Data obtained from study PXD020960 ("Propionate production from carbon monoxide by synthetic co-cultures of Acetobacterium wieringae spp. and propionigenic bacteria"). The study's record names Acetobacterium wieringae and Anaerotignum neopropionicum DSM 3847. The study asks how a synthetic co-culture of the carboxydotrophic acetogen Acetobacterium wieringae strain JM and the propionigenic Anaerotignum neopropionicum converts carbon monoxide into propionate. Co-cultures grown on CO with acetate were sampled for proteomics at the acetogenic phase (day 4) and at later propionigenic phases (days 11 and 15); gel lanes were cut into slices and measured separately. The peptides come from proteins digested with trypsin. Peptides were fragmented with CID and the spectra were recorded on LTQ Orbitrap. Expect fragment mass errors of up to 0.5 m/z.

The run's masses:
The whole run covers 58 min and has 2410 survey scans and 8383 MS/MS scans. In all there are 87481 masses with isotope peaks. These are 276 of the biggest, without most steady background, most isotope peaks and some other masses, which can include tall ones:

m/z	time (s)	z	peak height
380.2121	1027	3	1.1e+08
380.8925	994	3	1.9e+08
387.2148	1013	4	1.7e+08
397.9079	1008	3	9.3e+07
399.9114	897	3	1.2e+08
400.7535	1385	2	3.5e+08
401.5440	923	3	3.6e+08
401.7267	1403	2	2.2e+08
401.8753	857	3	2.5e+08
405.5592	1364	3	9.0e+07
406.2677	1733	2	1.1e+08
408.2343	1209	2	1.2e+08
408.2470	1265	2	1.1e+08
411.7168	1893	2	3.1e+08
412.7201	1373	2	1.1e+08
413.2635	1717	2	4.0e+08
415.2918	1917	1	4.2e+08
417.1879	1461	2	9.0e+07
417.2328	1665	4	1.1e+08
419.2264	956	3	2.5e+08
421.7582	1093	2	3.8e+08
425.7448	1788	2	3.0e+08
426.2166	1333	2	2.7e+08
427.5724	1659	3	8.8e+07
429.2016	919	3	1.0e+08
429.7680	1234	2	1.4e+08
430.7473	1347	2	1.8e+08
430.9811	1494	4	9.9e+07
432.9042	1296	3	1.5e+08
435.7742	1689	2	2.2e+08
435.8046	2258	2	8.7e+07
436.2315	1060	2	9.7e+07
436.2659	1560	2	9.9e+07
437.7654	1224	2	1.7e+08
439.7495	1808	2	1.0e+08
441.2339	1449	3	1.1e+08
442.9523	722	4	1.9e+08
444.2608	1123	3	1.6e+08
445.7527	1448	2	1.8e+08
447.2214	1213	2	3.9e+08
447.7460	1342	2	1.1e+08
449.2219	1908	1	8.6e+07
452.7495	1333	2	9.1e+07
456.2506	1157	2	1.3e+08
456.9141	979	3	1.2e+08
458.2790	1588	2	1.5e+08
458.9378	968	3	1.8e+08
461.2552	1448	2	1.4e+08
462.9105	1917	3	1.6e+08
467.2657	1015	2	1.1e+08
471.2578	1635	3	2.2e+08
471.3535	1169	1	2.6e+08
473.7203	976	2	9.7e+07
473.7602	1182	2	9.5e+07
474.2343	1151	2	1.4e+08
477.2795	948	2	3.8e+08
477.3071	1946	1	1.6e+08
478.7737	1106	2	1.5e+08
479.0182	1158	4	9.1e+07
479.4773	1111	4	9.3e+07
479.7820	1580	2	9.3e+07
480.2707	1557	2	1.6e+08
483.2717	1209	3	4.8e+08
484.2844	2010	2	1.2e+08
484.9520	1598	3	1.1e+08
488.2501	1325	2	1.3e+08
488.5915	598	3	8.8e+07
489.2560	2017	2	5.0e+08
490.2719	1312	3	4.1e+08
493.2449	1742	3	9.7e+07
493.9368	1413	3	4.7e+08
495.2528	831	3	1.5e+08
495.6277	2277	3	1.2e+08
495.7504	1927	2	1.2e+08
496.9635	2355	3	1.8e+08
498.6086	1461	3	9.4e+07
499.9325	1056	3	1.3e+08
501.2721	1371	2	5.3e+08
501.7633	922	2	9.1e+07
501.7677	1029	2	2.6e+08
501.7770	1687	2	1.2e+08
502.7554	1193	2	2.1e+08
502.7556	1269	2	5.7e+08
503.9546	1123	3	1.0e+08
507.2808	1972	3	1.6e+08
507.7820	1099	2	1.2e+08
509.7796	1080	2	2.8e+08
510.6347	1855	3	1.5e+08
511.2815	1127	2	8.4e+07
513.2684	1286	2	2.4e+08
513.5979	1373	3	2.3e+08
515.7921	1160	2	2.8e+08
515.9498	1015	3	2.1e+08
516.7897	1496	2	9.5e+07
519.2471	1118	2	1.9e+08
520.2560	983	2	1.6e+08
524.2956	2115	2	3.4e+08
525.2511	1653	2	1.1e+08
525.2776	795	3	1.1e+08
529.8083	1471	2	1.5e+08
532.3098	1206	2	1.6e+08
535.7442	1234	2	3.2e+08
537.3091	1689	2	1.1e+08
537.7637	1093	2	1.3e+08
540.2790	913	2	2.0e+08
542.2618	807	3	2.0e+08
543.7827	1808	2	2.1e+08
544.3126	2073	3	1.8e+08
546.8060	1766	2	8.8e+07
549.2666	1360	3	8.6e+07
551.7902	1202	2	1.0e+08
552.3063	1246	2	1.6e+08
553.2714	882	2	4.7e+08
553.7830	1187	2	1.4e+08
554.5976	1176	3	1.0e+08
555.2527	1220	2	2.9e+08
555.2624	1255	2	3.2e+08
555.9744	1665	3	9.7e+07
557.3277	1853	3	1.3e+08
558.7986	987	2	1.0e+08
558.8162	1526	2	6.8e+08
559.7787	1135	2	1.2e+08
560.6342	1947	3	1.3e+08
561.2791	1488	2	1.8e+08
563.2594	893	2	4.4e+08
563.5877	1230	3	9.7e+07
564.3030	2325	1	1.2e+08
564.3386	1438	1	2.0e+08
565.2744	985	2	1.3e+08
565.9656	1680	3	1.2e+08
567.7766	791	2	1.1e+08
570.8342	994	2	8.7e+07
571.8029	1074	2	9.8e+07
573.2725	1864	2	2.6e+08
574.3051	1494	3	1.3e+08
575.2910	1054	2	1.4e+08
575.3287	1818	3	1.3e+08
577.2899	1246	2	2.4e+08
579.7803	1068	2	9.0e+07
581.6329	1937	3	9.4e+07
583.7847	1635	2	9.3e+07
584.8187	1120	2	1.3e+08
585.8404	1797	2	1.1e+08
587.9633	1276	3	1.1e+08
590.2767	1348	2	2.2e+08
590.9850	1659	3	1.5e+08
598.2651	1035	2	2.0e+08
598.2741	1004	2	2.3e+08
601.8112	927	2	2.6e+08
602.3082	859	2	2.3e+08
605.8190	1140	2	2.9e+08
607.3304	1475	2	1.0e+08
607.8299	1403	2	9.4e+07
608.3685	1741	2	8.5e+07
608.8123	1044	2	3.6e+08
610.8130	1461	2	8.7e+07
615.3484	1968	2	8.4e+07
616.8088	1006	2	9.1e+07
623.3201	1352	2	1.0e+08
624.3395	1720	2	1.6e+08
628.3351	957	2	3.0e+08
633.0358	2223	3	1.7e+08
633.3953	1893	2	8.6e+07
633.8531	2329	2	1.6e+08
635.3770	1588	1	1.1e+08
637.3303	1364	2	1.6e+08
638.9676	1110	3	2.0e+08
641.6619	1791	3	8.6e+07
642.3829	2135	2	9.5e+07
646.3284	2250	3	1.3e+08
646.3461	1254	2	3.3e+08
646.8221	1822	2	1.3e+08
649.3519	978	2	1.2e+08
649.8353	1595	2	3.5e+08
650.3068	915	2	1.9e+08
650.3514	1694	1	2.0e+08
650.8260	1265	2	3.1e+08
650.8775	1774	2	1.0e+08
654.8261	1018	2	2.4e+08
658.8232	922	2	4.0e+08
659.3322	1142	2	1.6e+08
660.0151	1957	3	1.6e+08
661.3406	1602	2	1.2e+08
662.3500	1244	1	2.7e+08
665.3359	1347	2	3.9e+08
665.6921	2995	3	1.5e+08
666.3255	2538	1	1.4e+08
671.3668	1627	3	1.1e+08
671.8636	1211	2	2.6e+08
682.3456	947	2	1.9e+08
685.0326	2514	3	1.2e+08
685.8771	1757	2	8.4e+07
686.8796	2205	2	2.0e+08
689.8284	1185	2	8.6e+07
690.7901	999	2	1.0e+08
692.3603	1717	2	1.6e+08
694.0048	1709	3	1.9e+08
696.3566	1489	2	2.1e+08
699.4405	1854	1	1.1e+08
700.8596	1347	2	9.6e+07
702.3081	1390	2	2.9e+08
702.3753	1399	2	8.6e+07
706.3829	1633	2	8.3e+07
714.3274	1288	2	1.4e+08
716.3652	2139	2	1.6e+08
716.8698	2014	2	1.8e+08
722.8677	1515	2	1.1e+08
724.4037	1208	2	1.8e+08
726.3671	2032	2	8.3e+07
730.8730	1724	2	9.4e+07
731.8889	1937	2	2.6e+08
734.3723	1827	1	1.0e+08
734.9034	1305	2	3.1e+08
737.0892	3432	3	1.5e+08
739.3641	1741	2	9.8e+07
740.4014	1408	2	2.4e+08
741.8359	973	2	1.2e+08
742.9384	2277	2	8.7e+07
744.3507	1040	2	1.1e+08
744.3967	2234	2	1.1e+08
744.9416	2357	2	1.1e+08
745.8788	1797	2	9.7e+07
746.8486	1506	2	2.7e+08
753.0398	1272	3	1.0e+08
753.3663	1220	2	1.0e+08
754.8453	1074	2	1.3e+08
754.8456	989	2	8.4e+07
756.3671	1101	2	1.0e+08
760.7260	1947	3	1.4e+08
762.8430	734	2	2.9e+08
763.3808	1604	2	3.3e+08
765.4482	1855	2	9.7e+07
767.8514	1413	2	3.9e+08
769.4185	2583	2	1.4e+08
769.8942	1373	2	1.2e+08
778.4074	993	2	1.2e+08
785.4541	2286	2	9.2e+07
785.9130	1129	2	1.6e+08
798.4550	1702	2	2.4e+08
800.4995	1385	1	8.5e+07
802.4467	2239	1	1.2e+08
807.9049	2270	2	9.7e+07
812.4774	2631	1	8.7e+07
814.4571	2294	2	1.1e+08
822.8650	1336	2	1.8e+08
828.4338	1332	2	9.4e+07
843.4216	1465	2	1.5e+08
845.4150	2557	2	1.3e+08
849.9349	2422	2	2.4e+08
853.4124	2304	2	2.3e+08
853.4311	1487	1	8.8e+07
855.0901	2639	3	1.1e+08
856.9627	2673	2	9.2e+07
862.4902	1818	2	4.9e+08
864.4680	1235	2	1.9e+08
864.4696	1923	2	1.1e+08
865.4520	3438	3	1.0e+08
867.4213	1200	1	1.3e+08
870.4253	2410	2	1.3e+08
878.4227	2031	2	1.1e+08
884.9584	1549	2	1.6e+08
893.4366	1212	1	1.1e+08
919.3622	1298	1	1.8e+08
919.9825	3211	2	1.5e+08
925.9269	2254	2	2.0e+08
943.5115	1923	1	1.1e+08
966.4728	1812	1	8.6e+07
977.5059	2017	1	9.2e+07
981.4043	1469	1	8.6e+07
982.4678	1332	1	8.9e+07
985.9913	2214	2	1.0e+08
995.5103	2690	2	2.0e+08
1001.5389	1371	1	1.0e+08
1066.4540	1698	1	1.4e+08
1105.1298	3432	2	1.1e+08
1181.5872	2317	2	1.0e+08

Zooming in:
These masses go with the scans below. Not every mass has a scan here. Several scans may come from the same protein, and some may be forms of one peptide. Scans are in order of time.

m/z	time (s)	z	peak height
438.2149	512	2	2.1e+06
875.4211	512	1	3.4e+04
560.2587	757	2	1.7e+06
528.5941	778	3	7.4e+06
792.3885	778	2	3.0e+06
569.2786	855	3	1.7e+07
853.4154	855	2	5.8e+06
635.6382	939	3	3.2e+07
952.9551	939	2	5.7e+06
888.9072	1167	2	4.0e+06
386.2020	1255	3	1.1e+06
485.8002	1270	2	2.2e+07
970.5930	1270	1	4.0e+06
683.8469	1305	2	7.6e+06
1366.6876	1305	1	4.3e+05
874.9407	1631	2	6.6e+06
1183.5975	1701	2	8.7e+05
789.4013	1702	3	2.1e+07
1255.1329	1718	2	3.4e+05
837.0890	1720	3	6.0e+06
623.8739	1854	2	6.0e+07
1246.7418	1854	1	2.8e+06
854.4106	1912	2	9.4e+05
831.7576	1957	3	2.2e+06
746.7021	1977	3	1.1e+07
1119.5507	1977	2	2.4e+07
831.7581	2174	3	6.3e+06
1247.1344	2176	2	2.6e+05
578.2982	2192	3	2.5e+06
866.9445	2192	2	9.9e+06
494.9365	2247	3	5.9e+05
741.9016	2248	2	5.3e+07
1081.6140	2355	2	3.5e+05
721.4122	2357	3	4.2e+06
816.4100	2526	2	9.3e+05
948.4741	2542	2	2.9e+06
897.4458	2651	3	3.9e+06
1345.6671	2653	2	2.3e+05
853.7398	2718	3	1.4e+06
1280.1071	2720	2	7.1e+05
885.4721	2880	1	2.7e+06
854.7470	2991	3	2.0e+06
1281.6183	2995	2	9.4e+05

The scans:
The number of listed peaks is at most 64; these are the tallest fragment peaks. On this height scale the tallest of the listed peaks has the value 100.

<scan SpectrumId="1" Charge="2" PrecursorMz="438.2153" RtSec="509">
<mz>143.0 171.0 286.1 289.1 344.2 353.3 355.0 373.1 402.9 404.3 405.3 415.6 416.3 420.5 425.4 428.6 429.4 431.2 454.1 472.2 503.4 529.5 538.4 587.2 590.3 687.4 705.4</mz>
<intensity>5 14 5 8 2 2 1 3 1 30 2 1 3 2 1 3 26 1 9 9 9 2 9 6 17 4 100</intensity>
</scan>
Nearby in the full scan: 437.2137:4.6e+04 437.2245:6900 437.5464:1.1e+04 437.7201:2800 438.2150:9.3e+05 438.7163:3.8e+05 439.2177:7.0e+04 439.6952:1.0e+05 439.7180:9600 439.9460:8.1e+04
Best hit: AVDSVDNR
Chance of being right: 0.99
Source protein: ABC transporter substrate-binding protein (FXB42_09930, A0A5D0WKR7)
Assigned peaks: 289.1 y2; 404.3 y3; 503.4 y4; 590.3 y5; 705.4 y6; 171.0 b2; 286.1 b3; 373.1 b4; 472.2 b5; 587.2 b6; 687.4 y6-H2O; 454.1 b5-H2O; 143.0 a2; 429.4 precursor-H2O 2+; 405.3 y3 13C

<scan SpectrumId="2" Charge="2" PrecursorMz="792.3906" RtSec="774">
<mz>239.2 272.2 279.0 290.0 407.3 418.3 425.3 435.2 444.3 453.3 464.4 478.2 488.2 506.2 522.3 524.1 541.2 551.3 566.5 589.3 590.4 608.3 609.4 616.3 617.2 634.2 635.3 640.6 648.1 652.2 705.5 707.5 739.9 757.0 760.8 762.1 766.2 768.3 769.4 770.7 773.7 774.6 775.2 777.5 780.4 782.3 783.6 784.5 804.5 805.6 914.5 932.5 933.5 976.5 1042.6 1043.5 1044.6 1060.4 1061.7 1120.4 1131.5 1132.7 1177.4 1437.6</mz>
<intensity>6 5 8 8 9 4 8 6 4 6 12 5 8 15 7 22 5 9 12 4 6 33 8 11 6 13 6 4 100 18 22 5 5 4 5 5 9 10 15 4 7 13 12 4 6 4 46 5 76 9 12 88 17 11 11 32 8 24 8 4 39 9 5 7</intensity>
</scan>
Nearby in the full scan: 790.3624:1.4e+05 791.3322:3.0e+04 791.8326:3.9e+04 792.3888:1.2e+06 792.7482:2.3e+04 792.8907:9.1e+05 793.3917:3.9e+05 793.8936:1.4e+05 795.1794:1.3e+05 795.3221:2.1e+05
Best hit: SSDYAQKPVGSGPYK
Chance of being right: 0.99
Source protein: ABC transporter substrate-binding protein (FXB42_09930, A0A5D0WKR7)
Assigned peaks: 407.3 y3; 464.4 y4; 551.3 y5; 608.3 y6; 707.5 y7; 804.5 y8; 932.5 y9; 1060.4 y10; 1131.5 y11; 566.5 y11 2+; 648.1 y12 2+; 705.5 y13 2+; 290.0 b3; 453.3 b4; 524.1 b5; 652.2 b6; 780.4 b7; 976.5 b9; 1120.4 b11; 1177.4 b12; 1437.6 b14; 590.4 y6-H2O; 914.5 y9-H2O; 1042.6 y10-H2O; 1043.5 y10-NH3; 739.9 y14-H2O 2+; 272.2 b3-H2O; 435.2 b4-H2O; 506.2 b5-H2O; 634.2 b6-H2O; 425.3 a4; 783.6 precursor-H2O 2+; 609.4 y6 13C; 805.6 y8 13C; 933.5 y9 13C; 1044.6 y10-NH3 13C; 1132.7 y11 13C

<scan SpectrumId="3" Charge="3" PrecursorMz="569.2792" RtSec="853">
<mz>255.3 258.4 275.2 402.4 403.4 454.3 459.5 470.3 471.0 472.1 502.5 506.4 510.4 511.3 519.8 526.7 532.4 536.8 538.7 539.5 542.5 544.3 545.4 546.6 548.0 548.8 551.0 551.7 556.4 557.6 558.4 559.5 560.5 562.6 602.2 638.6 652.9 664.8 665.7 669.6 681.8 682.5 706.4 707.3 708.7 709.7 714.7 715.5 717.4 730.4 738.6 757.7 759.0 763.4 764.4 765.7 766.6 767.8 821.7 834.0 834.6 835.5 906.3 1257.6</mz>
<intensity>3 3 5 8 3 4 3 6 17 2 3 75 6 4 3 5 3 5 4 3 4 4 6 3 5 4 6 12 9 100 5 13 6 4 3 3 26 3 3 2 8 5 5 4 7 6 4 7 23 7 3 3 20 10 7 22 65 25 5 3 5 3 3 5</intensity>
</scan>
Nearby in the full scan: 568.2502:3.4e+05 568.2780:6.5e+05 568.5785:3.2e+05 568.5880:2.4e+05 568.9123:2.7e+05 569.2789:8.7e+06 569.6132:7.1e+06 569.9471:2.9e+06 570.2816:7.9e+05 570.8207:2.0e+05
Best hit: GNTETAITDGDVEGAKK
Chance of being right: 0.99
Source protein: ABC transporter substrate-binding protein (FXB42_09930, A0A5D0WKR7)
Assigned peaks: 275.2 y2; 532.4 y5; 402.4 y8 2+; 510.4 y10 2+; 652.9 y13 2+; 717.4 y14 2+; 759.0 y15-H2O 2+; 506.4 y15-H2O 3+; 556.4 b6-H2O

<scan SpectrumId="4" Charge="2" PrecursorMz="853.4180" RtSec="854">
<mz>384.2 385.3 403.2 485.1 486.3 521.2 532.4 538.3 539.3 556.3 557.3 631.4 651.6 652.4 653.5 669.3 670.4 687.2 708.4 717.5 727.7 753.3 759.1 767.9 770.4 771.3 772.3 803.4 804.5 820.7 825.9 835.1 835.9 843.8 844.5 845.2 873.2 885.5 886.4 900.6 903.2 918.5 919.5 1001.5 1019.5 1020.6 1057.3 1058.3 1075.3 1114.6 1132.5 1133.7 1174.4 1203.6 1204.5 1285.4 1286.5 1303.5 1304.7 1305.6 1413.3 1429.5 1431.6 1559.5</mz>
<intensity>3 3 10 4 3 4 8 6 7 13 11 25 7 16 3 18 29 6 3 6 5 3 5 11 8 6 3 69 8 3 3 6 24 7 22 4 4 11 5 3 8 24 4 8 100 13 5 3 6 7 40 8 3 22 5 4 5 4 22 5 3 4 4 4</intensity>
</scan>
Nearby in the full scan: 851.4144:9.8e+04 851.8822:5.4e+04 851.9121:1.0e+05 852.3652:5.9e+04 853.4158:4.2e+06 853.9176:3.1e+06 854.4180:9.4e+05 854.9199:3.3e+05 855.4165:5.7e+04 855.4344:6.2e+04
Best hit: GNTETAITDGDVEGAKK
Chance of being right: 0.99
Source protein: ABC transporter substrate-binding protein (FXB42_09930, A0A5D0WKR7)
Assigned peaks: 403.2 y4; 532.4 y5; 631.4 y6; 803.4 y8; 918.5 y9; 1019.5 y10; 1132.5 y11; 1203.6 y12; 1304.7 y13; 717.5 y14 2+; 767.9 y15 2+; 687.2 b7; 1075.3 b11; 1174.4 b12; 1303.5 b13; 1431.6 b15; 1001.5 y10-H2O; 1114.6 y11-H2O; 384.2 b4-H2O; 485.1 b5-H2O; 556.3 b6-H2O; 669.3 b7-H2O; 670.4 b7-NH3; 770.4 b8-H2O; 885.5 b9-H2O; 1286.5 b13-NH3; 844.5 precursor-H2O 2+; 804.5 y8 13C; 919.5 y9 13C; 1020.6 y10 13C; 1204.5 y12 13C; 1305.6 y13 13C

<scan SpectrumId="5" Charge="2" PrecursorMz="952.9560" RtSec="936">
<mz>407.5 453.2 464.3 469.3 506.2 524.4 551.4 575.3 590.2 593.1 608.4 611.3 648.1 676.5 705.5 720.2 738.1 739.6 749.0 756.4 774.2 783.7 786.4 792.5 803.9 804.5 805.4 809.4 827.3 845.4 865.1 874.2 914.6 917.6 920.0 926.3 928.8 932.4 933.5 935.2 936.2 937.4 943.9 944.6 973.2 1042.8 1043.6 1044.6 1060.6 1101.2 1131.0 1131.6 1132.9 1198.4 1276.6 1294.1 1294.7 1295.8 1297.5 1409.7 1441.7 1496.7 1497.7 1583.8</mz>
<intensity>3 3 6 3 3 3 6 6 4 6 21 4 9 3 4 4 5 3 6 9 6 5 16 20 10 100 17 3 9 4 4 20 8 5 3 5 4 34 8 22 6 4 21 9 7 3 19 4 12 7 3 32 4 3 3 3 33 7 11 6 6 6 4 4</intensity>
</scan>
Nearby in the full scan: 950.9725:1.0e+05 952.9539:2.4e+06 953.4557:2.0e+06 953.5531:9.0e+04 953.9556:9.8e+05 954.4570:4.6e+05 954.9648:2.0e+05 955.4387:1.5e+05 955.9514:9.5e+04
Compared with scan 2, the neutral mass is about 321.13 Da heavier. The peaks in common include that scan's y4, y6, y8, y9, y10, y11, y12 2+ and y13 2+. Shifted by that mass: that scan's b3 to 611.3 (b6 here), b4 to 774.2 (b7 here), b5 to 845.4 (b8 here), b6 to 973.2 (b9 here), b9 to 1297.5 (b12 here).
Best hit: ASYSSDYAQKPVGSGPYK
Chance of being right: 0.99
Source protein: ABC transporter substrate-binding protein (FXB42_09930, A0A5D0WKR7)
Assigned peaks: 464.3 y4; 608.4 y6; 804.5 y8; 932.4 y9; 1060.6 y10; 1131.6 y11; 1294.7 y12; 648.1 y12 2+; 1409.7 y13; 705.5 y13 2+; 1496.7 y14; 749.0 y14 2+; 1583.8 y15; 792.5 y15 2+; 874.2 y16 2+; 917.6 y17 2+; 611.3 b6; 774.2 b7; 845.4 b8; 973.2 b9; 1198.4 b11; 1297.5 b12; 1441.7 b14; 590.2 y6-H2O; 786.4 y8-H2O; 914.6 y9-H2O; 1043.6 y10-NH3; 1276.6 y12-H2O; 593.1 b6-H2O; 756.4 b7-H2O; 827.3 b8-H2O; 943.9 precursor-H2O 2+; 805.4 y8 13C; 933.5 y9 13C; 1044.6 y10-NH3 13C; 1295.8 y12 13C; 1497.7 y14 13C

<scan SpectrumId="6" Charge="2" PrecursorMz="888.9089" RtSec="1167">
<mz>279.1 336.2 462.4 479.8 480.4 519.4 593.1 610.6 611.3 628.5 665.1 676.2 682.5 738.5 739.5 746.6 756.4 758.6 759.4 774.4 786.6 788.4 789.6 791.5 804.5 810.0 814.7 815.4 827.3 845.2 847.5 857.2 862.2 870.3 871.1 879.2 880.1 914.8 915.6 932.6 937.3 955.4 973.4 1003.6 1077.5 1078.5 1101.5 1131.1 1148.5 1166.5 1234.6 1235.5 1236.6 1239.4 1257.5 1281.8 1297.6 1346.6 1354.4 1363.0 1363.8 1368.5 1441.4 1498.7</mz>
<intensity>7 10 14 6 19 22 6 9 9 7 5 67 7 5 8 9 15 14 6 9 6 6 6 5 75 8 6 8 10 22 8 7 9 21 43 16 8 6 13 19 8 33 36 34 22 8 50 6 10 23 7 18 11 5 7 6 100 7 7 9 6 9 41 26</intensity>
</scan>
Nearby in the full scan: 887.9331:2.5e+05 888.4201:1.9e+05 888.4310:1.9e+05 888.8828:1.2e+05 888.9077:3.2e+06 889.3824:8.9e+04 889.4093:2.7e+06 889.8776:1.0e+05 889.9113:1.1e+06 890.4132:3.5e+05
Against scan 5, this peptide measures about 128.09 Da lighter. Recurring here: that scan's b6, b7, b8, b9, b12 and b14. Moved by the same mass: that scan's y4 to 336.2 (y3 here), y6 to 480.4 (y5 here), y8 to 676.2 (y7 here), y9 to 804.5 (y8 here), y10 to 932.6 (y9 here).
Best hit: ASYSSDYAQKPVGSGPY
Chance of being right: 0.99
Source protein: ABC transporter substrate-binding protein (FXB42_09930, A0A5D0WKR7)
Assigned peaks: 279.1 y2; 336.2 y3; 480.4 y5; 676.2 y7; 804.5 y8; 932.6 y9; 1003.6 y10; 1166.5 y11; 1368.5 y13; 810.0 y15 2+; 611.3 b6; 774.4 b7; 845.2 b8; 973.4 b9; 1101.5 b10; 1297.6 b12; 1441.4 b14; 1498.7 b15; 786.6 y8-H2O; 915.6 y9-NH3; 1148.5 y11-H2O; 593.1 b6-H2O; 756.4 b7-H2O; 827.3 b8-H2O; 955.4 b9-H2O

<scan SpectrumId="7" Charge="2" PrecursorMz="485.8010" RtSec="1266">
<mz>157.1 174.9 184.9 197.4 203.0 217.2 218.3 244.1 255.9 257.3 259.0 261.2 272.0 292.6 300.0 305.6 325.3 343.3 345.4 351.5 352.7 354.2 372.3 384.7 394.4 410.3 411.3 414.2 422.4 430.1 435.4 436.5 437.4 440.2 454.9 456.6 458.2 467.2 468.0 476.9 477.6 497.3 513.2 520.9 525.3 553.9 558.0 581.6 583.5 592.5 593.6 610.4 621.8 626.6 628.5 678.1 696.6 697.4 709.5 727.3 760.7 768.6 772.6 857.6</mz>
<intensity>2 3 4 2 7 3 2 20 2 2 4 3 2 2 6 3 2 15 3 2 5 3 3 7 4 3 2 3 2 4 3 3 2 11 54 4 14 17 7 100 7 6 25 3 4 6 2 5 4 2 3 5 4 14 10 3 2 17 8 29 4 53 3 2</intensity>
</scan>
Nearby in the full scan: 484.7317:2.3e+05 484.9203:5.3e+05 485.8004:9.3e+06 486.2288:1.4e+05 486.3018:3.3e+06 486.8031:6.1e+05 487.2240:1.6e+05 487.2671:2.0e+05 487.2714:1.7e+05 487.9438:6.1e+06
Best hit: TTAALGIVPK
Chance of being right: 0.99
Source protein: ABC transporter substrate-binding protein (FXB42_09930, A0A5D0WKR7)
Assigned peaks: 244.1 y2; 343.3 y3; 513.2 y5; 626.6 y6; 697.4 y7; 768.6 y8; 203.0 b2; 458.2 b5; 628.5 b7; 727.3 b8; 440.2 b5-H2O; 497.3 b6-H2O; 610.4 b7-H2O; 709.5 b8-H2O; 476.9 precursor-H2O 2+

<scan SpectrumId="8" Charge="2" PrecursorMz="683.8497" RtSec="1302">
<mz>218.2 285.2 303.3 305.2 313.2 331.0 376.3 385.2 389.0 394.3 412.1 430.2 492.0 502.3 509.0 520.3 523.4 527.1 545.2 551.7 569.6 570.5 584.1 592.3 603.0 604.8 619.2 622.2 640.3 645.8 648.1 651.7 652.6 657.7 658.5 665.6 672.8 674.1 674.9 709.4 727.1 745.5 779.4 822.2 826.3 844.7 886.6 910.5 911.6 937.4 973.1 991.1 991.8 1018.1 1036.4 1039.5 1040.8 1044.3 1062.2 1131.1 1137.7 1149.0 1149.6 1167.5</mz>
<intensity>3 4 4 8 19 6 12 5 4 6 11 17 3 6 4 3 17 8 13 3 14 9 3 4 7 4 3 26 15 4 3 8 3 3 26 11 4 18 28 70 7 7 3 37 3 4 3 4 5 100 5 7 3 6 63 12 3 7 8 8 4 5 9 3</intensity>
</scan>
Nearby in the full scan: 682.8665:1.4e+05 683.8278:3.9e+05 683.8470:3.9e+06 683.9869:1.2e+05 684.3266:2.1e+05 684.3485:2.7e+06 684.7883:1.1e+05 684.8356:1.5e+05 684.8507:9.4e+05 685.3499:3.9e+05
Best hit: SGSVVDLSVM[+15.9949]ASAK
Chance of being right: 0.99
Source protein: ABC transporter substrate-binding protein (FXB42_09930, A0A5D0WKR7)
Assigned peaks: 218.2 y2; 305.2 y3; 376.3 y4; 523.4 y5; 622.2 y6; 709.4 y7; 822.2 y8; 937.4 y9; 1036.4 y10; 331.0 b4; 430.2 b5; 545.2 b6; 658.5 b7; 745.5 b8; 1062.2 b11; 1149.6 b12; 313.2 b4-H2O; 412.1 b5-H2O; 527.1 b6-H2O; 826.3 b9-H2O; 640.3 b7-H2O or y13 2+; 674.9 precursor-H2O 2+

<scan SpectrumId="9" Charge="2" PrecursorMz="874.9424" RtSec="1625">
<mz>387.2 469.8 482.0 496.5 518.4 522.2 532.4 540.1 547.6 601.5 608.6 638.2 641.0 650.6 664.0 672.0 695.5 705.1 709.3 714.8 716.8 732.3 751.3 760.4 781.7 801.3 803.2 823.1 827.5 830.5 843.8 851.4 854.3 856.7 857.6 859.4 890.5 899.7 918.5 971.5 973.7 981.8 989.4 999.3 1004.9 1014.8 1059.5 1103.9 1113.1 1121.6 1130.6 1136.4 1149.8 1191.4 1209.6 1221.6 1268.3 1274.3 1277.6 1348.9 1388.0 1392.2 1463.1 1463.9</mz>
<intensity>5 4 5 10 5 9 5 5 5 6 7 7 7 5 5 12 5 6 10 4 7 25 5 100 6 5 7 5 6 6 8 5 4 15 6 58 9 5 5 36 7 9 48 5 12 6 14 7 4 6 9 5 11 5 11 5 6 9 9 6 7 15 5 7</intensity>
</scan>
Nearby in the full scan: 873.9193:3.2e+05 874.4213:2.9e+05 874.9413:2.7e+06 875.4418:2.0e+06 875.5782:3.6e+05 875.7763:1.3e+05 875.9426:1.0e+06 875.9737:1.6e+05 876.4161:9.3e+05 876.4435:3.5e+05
Best hit: AGEVDM[+15.9949]ASIVPSLTSQK
Chance of being right: 0.90
Source protein: ABC transporter substrate-binding protein (FXB42_09930, A0A5D0WKR7)
Assigned peaks: 760.4 y7; 859.4 y8; 1059.5 y10; 1130.6 y11; 1277.6 y12; 890.5 b9; 989.4 b10; 971.5 b10-H2O

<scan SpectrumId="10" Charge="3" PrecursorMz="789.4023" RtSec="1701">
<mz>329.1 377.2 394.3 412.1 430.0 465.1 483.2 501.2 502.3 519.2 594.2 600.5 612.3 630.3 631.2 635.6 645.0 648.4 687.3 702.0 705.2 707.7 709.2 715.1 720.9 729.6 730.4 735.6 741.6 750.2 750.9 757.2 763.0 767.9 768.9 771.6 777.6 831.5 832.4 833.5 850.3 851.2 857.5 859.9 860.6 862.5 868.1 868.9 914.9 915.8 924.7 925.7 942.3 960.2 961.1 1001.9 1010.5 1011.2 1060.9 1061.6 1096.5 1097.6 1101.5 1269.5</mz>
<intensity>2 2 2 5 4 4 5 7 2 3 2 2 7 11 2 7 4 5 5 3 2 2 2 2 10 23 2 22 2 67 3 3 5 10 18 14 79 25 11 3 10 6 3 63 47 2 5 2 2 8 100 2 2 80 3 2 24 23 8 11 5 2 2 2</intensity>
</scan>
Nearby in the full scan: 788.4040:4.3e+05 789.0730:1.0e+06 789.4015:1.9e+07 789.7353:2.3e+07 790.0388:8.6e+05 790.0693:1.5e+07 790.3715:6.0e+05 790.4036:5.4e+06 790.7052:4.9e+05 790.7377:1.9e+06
Best hit: SGTTTAEGYPIGNDVTSDLAIRK
Chance of being right: 0.99
Source protein: ABC transporter substrate-binding protein (FXB42_09930, A0A5D0WKR7)
Assigned peaks: 600.5 y5; 645.0 y12 2+; 750.2 y14 2+; 831.5 y15 2+; 859.9 y16 2+; 924.7 y17 2+; 960.2 y18 2+; 1010.5 y19 2+; 1060.9 y20 2+; 519.2 b6; 648.4 b7; 705.2 b8; 735.6 y21-H2O 3+; 329.1 b4-H2O; 501.2 b6-H2O; 630.3 b7-H2O; 687.3 b8-H2O; 850.3 b9-H2O; 915.8 y17-H2O 2+ or y17-NH3 2+; 502.3 b6-H2O 13C; 631.2 b7-H2O 13C; 851.2 b9-H2O 13C

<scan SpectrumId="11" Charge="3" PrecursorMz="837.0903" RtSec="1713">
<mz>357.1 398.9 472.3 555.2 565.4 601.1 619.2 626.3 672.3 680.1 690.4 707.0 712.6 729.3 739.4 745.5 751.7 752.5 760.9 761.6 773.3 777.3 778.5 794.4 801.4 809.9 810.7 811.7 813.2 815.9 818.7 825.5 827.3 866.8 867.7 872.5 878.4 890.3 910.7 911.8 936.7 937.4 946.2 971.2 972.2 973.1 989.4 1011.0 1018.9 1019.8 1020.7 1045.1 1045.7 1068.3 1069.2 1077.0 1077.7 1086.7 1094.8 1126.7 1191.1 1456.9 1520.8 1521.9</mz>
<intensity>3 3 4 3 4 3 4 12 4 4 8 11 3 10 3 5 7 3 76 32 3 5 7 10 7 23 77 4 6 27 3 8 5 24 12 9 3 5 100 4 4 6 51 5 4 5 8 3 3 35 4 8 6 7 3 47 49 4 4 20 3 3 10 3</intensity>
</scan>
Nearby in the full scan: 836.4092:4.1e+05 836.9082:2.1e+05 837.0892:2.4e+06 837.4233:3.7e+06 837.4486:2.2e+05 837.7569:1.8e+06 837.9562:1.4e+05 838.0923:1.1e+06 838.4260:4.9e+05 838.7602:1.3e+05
Against scan 9, this peptide measures about 760.38 Da heavier. Shared peaks include scan 9's b9 and b10. Moved by the same mass: scan 9's y7 to 1520.8 (y14 here).
Best hit: AGEVDM[+15.9949]ASIVPSLTSQKVDGM[+15.9949]TLK
Chance of being right: 0.99
Source protein: ABC transporter substrate-binding protein (FXB42_09930, A0A5D0WKR7)
Assigned peaks: 565.4 y5; 1520.8 y14; 760.9 y14 2+; 810.7 y15 2+; 866.8 y16 2+; 910.7 y17 2+; 946.2 y18 2+; 1019.8 y19 2+; 1077.0 y20 2+; 1126.7 y21 2+; 1191.1 y22 2+; 794.4 y22 3+; 357.1 b4; 472.3 b5; 619.2 b6; 690.4 b7; 777.3 b8; 890.3 b9; 989.4 b10; 973.1 b19 2+; 601.1 b6-H2O; 672.3 b7-H2O; 872.5 b9-H2O; 729.3 b15-H2O 2+ or b15-NH3 2+; 1521.9 y14 13C

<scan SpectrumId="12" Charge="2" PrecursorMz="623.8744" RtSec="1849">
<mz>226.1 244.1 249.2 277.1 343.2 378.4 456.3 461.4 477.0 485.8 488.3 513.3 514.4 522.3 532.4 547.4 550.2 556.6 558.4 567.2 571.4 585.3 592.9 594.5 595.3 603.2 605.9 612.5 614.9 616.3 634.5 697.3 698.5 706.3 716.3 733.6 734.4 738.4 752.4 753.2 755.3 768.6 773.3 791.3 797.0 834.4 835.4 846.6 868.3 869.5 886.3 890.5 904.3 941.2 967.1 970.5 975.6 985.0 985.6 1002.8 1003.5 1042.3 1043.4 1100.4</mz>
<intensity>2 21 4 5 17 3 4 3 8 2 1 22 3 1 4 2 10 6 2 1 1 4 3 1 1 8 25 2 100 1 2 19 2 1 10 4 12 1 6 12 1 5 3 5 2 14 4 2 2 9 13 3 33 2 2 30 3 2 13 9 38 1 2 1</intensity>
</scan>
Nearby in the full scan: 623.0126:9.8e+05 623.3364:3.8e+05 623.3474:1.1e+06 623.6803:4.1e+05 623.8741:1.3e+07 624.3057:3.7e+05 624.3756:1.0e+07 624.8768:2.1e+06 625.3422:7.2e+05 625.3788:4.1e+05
Relative to scan 7, the neutral mass is about 276.15 Da heavier. Recurring here: scan 7's y2, y3, y5, y7 and y8. Shifted by that mass: scan 7's b5 to 734.4 (b7 here), b7 to 904.3 (b9 here), b8 to 1003.5 (b10 here).
Best hit: LYTTAALGIVPK
Chance of being right: 0.99
Source protein: ABC transporter substrate-binding protein (FXB42_09930, A0A5D0WKR7)
Assigned peaks: 244.1 y2; 343.2 y3; 456.3 y4; 513.3 y5; 697.3 y7; 768.6 y8; 869.5 y9; 970.5 y10; 277.1 b2; 550.2 b5; 734.4 b7; 791.3 b8; 904.3 b9; 1003.5 b10; 226.1 y2-H2O; 603.2 b6-H2O; 716.3 b7-H2O; 773.3 b8-H2O; 886.3 b9-H2O; 985.6 b10-H2O; 975.6 a10; 614.9 precursor-H2O 2+; 514.4 y5 13C; 698.5 y7 13C

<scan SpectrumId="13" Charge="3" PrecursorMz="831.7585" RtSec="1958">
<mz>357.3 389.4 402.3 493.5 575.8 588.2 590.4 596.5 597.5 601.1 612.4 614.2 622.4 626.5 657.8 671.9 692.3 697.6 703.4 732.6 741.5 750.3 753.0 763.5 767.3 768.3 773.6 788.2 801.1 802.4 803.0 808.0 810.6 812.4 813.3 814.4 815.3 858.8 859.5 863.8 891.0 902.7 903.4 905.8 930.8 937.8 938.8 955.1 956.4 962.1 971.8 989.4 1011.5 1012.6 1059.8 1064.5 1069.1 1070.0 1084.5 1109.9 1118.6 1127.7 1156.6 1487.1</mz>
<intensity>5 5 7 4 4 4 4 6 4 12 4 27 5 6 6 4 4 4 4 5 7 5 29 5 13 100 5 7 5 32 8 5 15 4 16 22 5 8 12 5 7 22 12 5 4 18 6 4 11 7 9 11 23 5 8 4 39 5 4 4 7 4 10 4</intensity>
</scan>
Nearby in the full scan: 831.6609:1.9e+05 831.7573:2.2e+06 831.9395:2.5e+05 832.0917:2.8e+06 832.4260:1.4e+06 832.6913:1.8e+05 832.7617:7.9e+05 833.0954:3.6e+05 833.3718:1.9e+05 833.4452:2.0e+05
Against scan 11, this peptide measures about 16.00 Da lighter. Shared peaks include that scan's b4 and b10. Shifted by that mass, divided by the ion's charge: scan 11's y14 2+ to 753.0, y17 2+ to 902.7, y18 2+ to 937.8, y19 2+ to 1011.5, y20 2+ to 1069.1.
Best hit: AGEVDM[+15.9949]ASIVPSLTSQKVDGMTLK
Chance of being right: 0.90
Source protein: ABC transporter substrate-binding protein (FXB42_09930, A0A5D0WKR7)
Assigned peaks: 763.5 y7; 753.0 y14 2+; 859.5 y16 2+; 902.7 y17 2+; 937.8 y18 2+; 1011.5 y19 2+; 1069.1 y20 2+; 1118.6 y21 2+; 357.3 b4; 989.4 b10; 601.1 b6-H2O; 802.4 y15 2+ or b16 2+

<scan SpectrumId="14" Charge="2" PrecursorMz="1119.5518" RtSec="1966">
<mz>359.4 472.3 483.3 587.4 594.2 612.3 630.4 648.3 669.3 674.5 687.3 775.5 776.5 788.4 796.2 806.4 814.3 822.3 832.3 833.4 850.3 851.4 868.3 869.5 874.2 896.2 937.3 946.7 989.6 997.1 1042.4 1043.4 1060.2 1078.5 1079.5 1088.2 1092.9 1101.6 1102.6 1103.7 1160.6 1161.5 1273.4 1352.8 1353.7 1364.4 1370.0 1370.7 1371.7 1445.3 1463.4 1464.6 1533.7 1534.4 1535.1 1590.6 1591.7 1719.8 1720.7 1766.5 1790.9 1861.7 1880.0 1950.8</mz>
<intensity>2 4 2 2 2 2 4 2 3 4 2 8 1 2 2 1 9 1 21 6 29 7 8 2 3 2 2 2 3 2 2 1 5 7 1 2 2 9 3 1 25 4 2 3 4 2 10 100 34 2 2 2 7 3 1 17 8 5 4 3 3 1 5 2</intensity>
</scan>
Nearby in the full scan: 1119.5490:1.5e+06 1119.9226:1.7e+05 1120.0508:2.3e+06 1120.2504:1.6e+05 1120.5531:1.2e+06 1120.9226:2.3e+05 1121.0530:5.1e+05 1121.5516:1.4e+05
Compared with scan 10, this peptide measures about 128.10 Da lighter. The peaks in common include scan 10's b7. Moved by the same mass, divided by the ion's charge: that scan's y5 to 472.3 (y4 here), y16 2+ to 796.2 (y15 2+ here).
Best hit: SGTTTAEGYPIGNDVTSDLAIR
Chance of being right: 0.99
Source protein: ABC transporter substrate-binding protein (FXB42_09930, A0A5D0WKR7)
Assigned peaks: 472.3 y4; 587.4 y5; 674.5 y6; 775.5 y7; 874.2 y8; 989.6 y9; 1160.6 y11; 1370.7 y13; 1533.7 y14; 1590.6 y15; 796.2 y15 2+; 1719.8 y16; 1790.9 y17; 648.3 b7; 868.3 b9; 1078.5 b11; 1880.0 b19; 1352.8 y13-H2O; 1353.7 y13-NH3; 630.4 b7-H2O; 687.3 b8-H2O; 850.3 b9-H2O; 776.5 y7 13C; 851.4 b9-H2O 13C; 869.5 b9 13C; 1079.5 b11 13C; 1161.5 y11 13C; 1371.7 y13 13C; 1591.7 y15 13C; 1720.7 y16 13C

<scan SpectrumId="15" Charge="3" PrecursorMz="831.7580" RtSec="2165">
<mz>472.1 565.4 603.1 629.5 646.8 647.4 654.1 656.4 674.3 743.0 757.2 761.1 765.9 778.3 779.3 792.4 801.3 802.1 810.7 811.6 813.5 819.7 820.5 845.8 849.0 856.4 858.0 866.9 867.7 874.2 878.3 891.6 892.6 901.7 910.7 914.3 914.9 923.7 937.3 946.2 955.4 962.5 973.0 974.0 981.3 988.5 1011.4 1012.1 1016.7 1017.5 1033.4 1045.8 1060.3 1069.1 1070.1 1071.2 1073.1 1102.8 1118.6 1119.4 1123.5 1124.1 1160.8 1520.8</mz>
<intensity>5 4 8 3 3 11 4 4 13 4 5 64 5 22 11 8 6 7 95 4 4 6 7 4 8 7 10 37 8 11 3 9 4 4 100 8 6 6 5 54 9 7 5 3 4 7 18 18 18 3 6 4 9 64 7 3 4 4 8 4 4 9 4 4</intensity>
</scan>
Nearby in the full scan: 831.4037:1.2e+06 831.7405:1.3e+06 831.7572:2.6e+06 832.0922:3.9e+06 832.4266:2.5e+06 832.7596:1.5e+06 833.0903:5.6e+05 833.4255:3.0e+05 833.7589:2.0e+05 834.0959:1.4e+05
Same precursor as scan 13, but 3 min later. A modification may sit on another residue here, which would move the fragments between the two sites. Recurring here: that scan's y19 2+, y20 2+ and y21 2+.
Best hit: AGEVDMASIVPSLTSQKVDGM[+15.9949]TLK
Chance of being right: 0.90
Source protein: ABC transporter substrate-binding protein (FXB42_09930, A0A5D0WKR7)
Assigned peaks: 779.3 y7; 1520.8 y14; 810.7 y15 2+; 866.9 y16 2+; 910.7 y17 2+; 946.2 y18 2+; 1011.4 y19 2+; 1069.1 y20 2+; 1118.6 y21 2+; 472.1 b5; 603.1 b6; 674.3 b7; 874.2 b9; 856.4 b9-H2O; 955.4 b10-H2O; 761.1 y14 2+ or b8; 858.0 b17 2+ or y16-H2O 2+; 1060.3 y20-NH3 2+ or y20-H2O 2+

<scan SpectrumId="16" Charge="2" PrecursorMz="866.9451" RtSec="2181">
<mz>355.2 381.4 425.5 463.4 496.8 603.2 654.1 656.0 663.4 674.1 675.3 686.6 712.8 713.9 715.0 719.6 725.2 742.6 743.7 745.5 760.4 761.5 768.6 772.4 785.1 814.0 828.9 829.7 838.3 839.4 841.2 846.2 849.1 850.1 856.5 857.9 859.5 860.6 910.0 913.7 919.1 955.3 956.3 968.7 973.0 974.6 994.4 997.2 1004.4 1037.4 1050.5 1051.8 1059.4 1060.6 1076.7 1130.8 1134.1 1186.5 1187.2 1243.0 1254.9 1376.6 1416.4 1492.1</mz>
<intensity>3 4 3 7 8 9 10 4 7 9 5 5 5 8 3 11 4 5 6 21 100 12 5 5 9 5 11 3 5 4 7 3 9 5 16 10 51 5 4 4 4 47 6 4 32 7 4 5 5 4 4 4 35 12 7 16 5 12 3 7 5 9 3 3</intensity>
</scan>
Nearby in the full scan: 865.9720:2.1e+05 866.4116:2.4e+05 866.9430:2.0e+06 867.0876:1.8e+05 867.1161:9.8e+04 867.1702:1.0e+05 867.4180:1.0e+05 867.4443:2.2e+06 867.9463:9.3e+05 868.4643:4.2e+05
Relative to scan 9, this peptide measures about 15.99 Da lighter. The peaks in common include that scan's y7, y8, y10 and y11.
Best hit: AGEVDMASIVPSLTSQK
Chance of being right: 0.99
Source protein: ABC transporter substrate-binding protein (FXB42_09930, A0A5D0WKR7)
Assigned peaks: 463.4 y4; 663.4 y6; 760.4 y7; 859.5 y8; 973.0 y9; 1059.4 y10; 1130.8 y11; 1376.6 y13; 603.2 b6; 674.1 b7; 742.6 y7-H2O; 856.5 b9-H2O; 857.9 precursor-H2O 2+; 675.3 b7 13C; 860.6 y8 13C; 1060.6 y10 13C

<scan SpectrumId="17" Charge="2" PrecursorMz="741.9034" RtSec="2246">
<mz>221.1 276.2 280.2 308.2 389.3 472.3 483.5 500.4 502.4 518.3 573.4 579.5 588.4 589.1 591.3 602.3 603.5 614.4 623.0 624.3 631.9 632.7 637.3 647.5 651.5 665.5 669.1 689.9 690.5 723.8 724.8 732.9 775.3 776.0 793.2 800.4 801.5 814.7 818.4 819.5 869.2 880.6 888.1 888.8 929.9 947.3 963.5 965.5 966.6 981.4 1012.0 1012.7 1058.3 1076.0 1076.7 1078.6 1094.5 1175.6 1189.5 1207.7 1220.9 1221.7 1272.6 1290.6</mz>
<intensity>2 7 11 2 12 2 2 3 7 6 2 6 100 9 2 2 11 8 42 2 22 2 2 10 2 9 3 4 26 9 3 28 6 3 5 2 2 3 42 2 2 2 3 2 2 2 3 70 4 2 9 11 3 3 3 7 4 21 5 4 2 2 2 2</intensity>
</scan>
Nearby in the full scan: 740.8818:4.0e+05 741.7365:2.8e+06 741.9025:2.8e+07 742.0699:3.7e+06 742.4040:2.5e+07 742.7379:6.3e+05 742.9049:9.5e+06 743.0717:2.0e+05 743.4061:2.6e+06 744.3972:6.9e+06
Best hit: YGSPLFQSTLLTR
Chance of being right: 0.99
Source protein: ABC transporter substrate-binding protein (FXB42_09930, A0A5D0WKR7)
Assigned peaks: 276.2 y2; 389.3 y3; 502.4 y4; 603.5 y5; 690.5 y6; 818.4 y7; 965.5 y8; 1078.6 y9; 1175.6 y10; 588.4 y10 2+; 631.9 y11 2+; 308.2 b3; 518.3 b5; 665.5 b6; 793.2 b7; 880.6 b8; 1094.5 b10; 1207.7 b11; 800.4 y7-H2O; 623.0 y11-H2O 2+; 500.4 b5-H2O; 647.5 b6-H2O; 963.5 b9-H2O; 1076.7 b10-H2O; 1290.6 b12-H2O; 280.2 a3; 637.3 a6; 732.9 precursor-H2O 2+; 819.5 y7 13C; 966.6 y8 13C

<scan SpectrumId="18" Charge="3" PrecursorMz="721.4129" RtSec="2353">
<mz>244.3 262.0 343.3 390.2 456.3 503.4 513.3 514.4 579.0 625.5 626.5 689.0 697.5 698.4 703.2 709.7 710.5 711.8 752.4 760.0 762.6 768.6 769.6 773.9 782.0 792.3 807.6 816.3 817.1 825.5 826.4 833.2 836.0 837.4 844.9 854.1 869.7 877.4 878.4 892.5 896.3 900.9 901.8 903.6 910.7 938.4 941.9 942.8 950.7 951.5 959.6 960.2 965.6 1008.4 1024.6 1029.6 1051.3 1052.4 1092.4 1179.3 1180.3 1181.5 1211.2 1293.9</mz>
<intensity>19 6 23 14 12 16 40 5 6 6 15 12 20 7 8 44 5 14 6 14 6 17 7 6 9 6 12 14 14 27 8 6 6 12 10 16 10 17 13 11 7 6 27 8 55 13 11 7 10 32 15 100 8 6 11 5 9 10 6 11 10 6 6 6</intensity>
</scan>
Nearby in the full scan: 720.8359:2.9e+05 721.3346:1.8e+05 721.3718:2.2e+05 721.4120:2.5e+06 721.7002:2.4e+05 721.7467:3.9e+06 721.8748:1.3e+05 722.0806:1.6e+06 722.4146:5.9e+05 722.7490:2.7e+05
Against scan 12, the neutral mass is about 915.48 Da heavier. Recurring here: that scan's y2, y3, y4, y5, y7, y8 and y9.
Best hit: LNKPQSTFLYTTAALGIVPK
Chance of being right: 0.99
Source protein: ABC transporter substrate-binding protein (FXB42_09930, A0A5D0WKR7)
Assigned peaks: 244.3 y2; 343.3 y3; 456.3 y4; 513.3 y5; 626.5 y6; 697.5 y7; 768.6 y8; 869.7 y9; 1029.6 b9; 1293.9 b11; 825.5 b15 2+; 854.1 b16 2+; 910.7 b17 2+; 960.2 b18 2+; 752.4 b7-NH3; 760.0 b14-H2O 2+; 901.8 b17-H2O 2+; 951.5 b18-H2O 2+ or b18-NH3 2+; 514.4 y5 13C; 698.4 y7 13C

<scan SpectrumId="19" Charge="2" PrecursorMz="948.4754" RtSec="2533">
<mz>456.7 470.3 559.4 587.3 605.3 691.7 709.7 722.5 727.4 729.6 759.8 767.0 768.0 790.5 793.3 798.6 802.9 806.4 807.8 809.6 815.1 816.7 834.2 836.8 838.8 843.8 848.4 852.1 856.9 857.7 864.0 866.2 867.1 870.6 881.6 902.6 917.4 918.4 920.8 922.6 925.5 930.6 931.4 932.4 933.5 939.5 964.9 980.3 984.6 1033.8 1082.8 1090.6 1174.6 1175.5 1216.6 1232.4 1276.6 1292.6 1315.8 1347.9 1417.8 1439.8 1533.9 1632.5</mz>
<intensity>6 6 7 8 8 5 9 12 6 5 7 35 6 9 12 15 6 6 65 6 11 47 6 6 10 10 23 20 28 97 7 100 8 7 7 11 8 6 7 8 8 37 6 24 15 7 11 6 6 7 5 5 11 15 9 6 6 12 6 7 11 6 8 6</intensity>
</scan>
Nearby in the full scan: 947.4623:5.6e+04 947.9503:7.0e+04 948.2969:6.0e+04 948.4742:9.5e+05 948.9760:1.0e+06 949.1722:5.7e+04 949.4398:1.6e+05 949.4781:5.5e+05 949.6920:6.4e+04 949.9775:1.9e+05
Best hit: KDVNFSDGTPLTAADVVF
Chance of being right: 0.99
Source protein: ABC transporter substrate-binding protein (FXB42_09930, A0A5D0WKR7)
Assigned peaks: 722.5 y7; 932.4 y9; 1090.6 y11; 1292.6 y13; 1439.8 y14; 806.4 b7; 1174.6 b11; 1417.8 b14; 709.7 b14 2+; 767.0 b15 2+; 816.7 b16 2+; 866.2 b17 2+; 587.3 b5-NH3; 939.5 precursor-H2O 2+; 933.5 y9 13C

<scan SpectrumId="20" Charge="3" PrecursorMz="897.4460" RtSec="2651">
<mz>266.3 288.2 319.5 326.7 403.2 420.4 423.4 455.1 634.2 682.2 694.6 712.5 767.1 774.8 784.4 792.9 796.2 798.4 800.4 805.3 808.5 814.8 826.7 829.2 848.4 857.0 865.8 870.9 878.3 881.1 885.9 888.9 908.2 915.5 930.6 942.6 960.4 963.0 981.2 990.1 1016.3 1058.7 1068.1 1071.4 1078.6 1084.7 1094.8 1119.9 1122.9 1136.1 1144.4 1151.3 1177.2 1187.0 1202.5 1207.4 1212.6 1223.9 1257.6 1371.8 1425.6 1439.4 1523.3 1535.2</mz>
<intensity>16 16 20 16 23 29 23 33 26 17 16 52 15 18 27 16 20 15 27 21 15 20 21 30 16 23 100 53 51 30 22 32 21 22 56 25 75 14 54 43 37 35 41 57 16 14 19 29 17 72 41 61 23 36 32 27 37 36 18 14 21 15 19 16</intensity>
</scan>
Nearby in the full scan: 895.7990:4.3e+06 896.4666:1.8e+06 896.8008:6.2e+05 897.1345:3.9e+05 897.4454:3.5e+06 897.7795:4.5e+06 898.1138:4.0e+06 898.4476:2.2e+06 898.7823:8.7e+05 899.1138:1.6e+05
Best hit: KDVNFSDGTPLTAADVVFTYETTAK
Chance of being right: 0.90
Source protein: ABC transporter substrate-binding protein (FXB42_09930, A0A5D0WKR7)
Assigned peaks: 420.4 y4; 712.5 y6; 960.4 y8; 1223.9 y23 2+; 767.1 b15 2+; 865.8 b17 2+; 990.1 b19 2+; 1071.4 b20 2+; 1136.1 b21 2+; 1187.0 b22 2+; 942.6 y8-H2O; 857.0 b17-H2O 2+; 930.6 b18-H2O 2+; 981.2 b19-H2O 2+

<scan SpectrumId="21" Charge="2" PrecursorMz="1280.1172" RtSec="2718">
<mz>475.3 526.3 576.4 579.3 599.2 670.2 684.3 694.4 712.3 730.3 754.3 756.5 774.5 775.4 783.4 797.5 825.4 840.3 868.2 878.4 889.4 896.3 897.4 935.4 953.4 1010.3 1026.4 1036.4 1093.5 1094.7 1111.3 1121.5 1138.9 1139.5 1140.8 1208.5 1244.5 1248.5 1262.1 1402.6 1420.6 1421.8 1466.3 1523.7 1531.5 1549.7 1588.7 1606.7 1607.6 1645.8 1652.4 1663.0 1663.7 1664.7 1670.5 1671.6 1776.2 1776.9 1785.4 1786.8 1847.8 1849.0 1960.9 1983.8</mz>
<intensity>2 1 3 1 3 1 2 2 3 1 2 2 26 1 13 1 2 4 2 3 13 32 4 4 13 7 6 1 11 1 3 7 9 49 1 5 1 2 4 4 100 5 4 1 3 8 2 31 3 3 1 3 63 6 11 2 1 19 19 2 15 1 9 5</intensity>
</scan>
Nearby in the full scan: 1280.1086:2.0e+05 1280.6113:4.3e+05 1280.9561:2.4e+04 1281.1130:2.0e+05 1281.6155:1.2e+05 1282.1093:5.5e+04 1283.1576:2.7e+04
Best hit: AADELVLAIGGEPDDGFDPTTGWGR
Chance of being right: 0.90
Source protein: ABC transporter substrate-binding protein (FXB42_09930, A0A5D0WKR7)
Assigned peaks: 475.3 y4; 576.4 y5; 774.5 y7; 889.4 y8; 1093.5 y10; 1208.5 y11; 1420.6 y13; 1549.7 y14; 1606.7 y15; 1663.7 y16; 1776.9 y17; 1847.8 y18; 1960.9 y19; 599.2 b6; 712.3 b7; 783.4 b8; 896.3 b9; 953.4 b10; 1139.5 b12; 1523.7 b16; 1670.5 b17; 1983.8 b20; 1402.6 y13-H2O; 1531.5 y14-H2O; 1645.8 y16-H2O; 878.4 b9-H2O; 935.4 b10-H2O; 1121.5 b12-H2O; 775.4 y7 13C; 897.4 b9 13C; 1094.7 y10 13C; 1421.8 y13 13C; 1607.6 y15 13C; 1664.7 y16 13C; 1671.6 b17 13C

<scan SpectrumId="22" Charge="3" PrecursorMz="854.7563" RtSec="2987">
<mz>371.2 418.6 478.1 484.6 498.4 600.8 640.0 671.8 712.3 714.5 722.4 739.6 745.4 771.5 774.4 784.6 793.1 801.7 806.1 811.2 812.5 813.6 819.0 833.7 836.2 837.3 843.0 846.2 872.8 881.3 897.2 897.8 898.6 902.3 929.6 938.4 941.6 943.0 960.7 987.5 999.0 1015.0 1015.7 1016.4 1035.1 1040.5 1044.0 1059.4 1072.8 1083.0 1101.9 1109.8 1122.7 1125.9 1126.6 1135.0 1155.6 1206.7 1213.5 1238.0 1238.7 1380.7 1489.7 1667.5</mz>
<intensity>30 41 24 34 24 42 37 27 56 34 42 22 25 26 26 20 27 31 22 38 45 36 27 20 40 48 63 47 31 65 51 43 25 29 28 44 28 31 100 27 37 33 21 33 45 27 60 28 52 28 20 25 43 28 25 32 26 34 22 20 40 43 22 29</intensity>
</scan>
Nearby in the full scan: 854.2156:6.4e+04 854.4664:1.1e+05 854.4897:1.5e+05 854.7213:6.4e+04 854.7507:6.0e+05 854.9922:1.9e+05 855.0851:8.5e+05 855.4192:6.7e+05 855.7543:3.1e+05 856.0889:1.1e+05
Compared with scan 20, this peptide measures about 128.07 Da lighter. Shared peaks include scan 20's y6 and y8. Moved by the same mass, divided by the ion's charge: scan 20's b22 2+ to 1122.7 (b21 2+ here).
Best hit: DVNFSDGTPLTAADVVFTYETTAK
Chance of being right: 0.90
Source protein: ABC transporter substrate-binding protein (FXB42_09930, A0A5D0WKR7)
Assigned peaks: 712.3 y6; 960.7 y8; 1059.4 y9; 943.0 y18 2+; 1044.0 y20 2+; 1122.7 b21 2+; 600.8 b12-H2O 2+; 793.1 b16-H2O 2+

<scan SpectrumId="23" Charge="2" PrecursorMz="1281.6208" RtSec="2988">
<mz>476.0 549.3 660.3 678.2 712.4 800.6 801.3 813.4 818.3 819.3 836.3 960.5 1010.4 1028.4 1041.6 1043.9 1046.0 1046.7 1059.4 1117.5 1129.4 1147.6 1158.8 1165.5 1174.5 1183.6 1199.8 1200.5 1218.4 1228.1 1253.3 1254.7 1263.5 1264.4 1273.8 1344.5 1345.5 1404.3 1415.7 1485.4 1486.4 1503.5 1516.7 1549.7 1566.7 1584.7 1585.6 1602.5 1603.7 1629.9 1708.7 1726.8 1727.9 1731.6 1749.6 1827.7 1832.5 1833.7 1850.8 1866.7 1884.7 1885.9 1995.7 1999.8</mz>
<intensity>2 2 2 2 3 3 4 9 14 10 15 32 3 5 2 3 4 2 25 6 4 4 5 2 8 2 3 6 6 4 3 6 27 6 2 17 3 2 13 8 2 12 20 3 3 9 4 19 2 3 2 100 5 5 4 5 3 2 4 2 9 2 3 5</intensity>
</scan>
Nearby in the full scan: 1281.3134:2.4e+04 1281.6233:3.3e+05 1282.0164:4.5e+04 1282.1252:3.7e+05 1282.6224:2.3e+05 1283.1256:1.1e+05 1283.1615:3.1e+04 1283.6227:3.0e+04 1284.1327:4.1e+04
The same neutral mass as scan 22, at another charge and at about the same time. Recurring here: that scan's y6, y8, y9 and y20 2+.
Best hit: DVNFSDGTPLTAADVVFTYETTAK
Chance of being right: 0.99
Source protein: ABC transporter substrate-binding protein (FXB42_09930, A0A5D0WKR7)
Assigned peaks: 712.4 y6; 813.4 y7; 960.5 y8; 1059.4 y9; 1344.5 y12; 1415.7 y13; 1516.7 y14; 1629.9 y15; 1726.8 y16; 1827.7 y17; 1884.7 y18; 1999.8 y19; 1043.9 y20 2+; 1117.5 y21 2+; 1174.5 y22 2+; 476.0 b4; 678.2 b6; 836.3 b8; 1147.6 b11; 1218.4 b12; 1503.5 b15; 1602.5 b16; 1749.6 b17; 1850.8 b18; 1708.7 y16-H2O; 660.3 b6-H2O; 818.3 b8-H2O; 1028.4 b10-H2O; 1129.4 b11-H2O; 1200.5 b12-H2O; 1584.7 b16-H2O; 1731.6 b17-H2O; 1995.7 b19-H2O; 1345.5 y12 13C; 1603.7 b16 13C; 1727.9 y16 13C; 1885.9 y18 13C

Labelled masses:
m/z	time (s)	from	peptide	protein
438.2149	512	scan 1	AVDSVDNR	ABC transporter substrate-binding protein (A0A5D0WKR7)
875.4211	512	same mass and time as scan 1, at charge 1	AVDSVDNR	ABC transporter substrate-binding protein (A0A5D0WKR7)
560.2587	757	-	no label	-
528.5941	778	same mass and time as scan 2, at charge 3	SSDYAQKPVGSGPYK	ABC transporter substrate-binding protein (A0A5D0WKR7)
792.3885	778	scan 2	SSDYAQKPVGSGPYK	ABC transporter substrate-binding protein (A0A5D0WKR7)
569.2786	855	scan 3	GNTETAITDGDVEGAKK	ABC transporter substrate-binding protein (A0A5D0WKR7)
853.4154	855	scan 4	GNTETAITDGDVEGAKK	ABC transporter substrate-binding protein (A0A5D0WKR7)
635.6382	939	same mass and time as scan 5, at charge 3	ASYSSDYAQKPVGSGPYK	ABC transporter substrate-binding protein (A0A5D0WKR7)
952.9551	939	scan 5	ASYSSDYAQKPVGSGPYK	ABC transporter substrate-binding protein (A0A5D0WKR7)
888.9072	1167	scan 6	ASYSSDYAQKPVGSGPY	ABC transporter substrate-binding protein (A0A5D0WKR7)
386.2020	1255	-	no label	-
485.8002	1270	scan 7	TTAALGIVPK	ABC transporter substrate-binding protein (A0A5D0WKR7)
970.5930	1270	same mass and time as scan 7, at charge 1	TTAALGIVPK	ABC transporter substrate-binding protein (A0A5D0WKR7)
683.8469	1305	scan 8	SGSVVDLSVM[+15.9949]ASAK	ABC transporter substrate-binding protein (A0A5D0WKR7)
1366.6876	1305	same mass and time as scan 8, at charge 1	SGSVVDLSVM[+15.9949]ASAK	ABC transporter substrate-binding protein (A0A5D0WKR7)
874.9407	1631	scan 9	AGEVDM[+15.9949]ASIVPSLTSQK	ABC transporter substrate-binding protein (A0A5D0WKR7)
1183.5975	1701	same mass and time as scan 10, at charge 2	SGTTTAEGYPIGNDVTSDLAIRK	ABC transporter substrate-binding protein (A0A5D0WKR7)
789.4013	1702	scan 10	SGTTTAEGYPIGNDVTSDLAIRK	ABC transporter substrate-binding protein (A0A5D0WKR7)
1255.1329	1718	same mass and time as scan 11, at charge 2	AGEVDM[+15.9949]ASIVPSLTSQKVDGM[+15.9949]TLK	ABC transporter substrate-binding protein (A0A5D0WKR7)
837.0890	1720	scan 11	AGEVDM[+15.9949]ASIVPSLTSQKVDGM[+15.9949]TLK	ABC transporter substrate-binding protein (A0A5D0WKR7)
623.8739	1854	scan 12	LYTTAALGIVPK	ABC transporter substrate-binding protein (A0A5D0WKR7)
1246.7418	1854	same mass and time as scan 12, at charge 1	LYTTAALGIVPK	ABC transporter substrate-binding protein (A0A5D0WKR7)
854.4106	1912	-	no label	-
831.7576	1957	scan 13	AGEVDM[+15.9949]ASIVPSLTSQKVDGMTLK	ABC transporter substrate-binding protein (A0A5D0WKR7)
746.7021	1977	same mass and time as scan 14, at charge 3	SGTTTAEGYPIGNDVTSDLAIR	ABC transporter substrate-binding protein (A0A5D0WKR7)
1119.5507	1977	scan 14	SGTTTAEGYPIGNDVTSDLAIR	ABC transporter substrate-binding protein (A0A5D0WKR7)
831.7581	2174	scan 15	AGEVDMASIVPSLTSQKVDGM[+15.9949]TLK	ABC transporter substrate-binding protein (A0A5D0WKR7)
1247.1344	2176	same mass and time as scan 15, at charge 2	AGEVDMASIVPSLTSQKVDGM[+15.9949]TLK	ABC transporter substrate-binding protein (A0A5D0WKR7)
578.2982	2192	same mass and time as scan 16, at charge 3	AGEVDMASIVPSLTSQK	ABC transporter substrate-binding protein (A0A5D0WKR7)
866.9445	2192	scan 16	AGEVDMASIVPSLTSQK	ABC transporter substrate-binding protein (A0A5D0WKR7)
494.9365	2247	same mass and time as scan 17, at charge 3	YGSPLFQSTLLTR	ABC transporter substrate-binding protein (A0A5D0WKR7)
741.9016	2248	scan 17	YGSPLFQSTLLTR	ABC transporter substrate-binding protein (A0A5D0WKR7)
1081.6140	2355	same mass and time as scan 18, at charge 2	LNKPQSTFLYTTAALGIVPK	ABC transporter substrate-binding protein (A0A5D0WKR7)
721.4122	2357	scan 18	LNKPQSTFLYTTAALGIVPK	ABC transporter substrate-binding protein (A0A5D0WKR7)
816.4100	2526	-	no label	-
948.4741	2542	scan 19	KDVNFSDGTPLTAADVVF	ABC transporter substrate-binding protein (A0A5D0WKR7)
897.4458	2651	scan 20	KDVNFSDGTPLTAADVVFTYETTAK	ABC transporter substrate-binding protein (A0A5D0WKR7)
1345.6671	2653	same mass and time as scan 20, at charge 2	KDVNFSDGTPLTAADVVFTYETTAK	ABC transporter substrate-binding protein (A0A5D0WKR7)
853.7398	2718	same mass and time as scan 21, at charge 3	AADELVLAIGGEPDDGFDPTTGWGR	ABC transporter substrate-binding protein (A0A5D0WKR7)
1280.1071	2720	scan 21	AADELVLAIGGEPDDGFDPTTGWGR	ABC transporter substrate-binding protein (A0A5D0WKR7)
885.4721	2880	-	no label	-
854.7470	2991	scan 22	DVNFSDGTPLTAADVVFTYETTAK	ABC transporter substrate-binding protein (A0A5D0WKR7)
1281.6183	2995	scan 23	DVNFSDGTPLTAADVVFTYETTAK	ABC transporter substrate-binding protein (A0A5D0WKR7)

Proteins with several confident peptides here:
- Scans 1, 2, 3, 4, 5, 6, 7, 8, 9, 10, 11, 12, 13, 14, 15, 16, 17, 18, 19, 20, 21, 22 and 23: 18 peptides of ABC transporter substrate-binding protein (FXB42_09930, A0A5D0WKR7). These scans cover residues 35-72, 101-139, 150-187, 231-262, 271-293 and 326-342 of its 532 residues.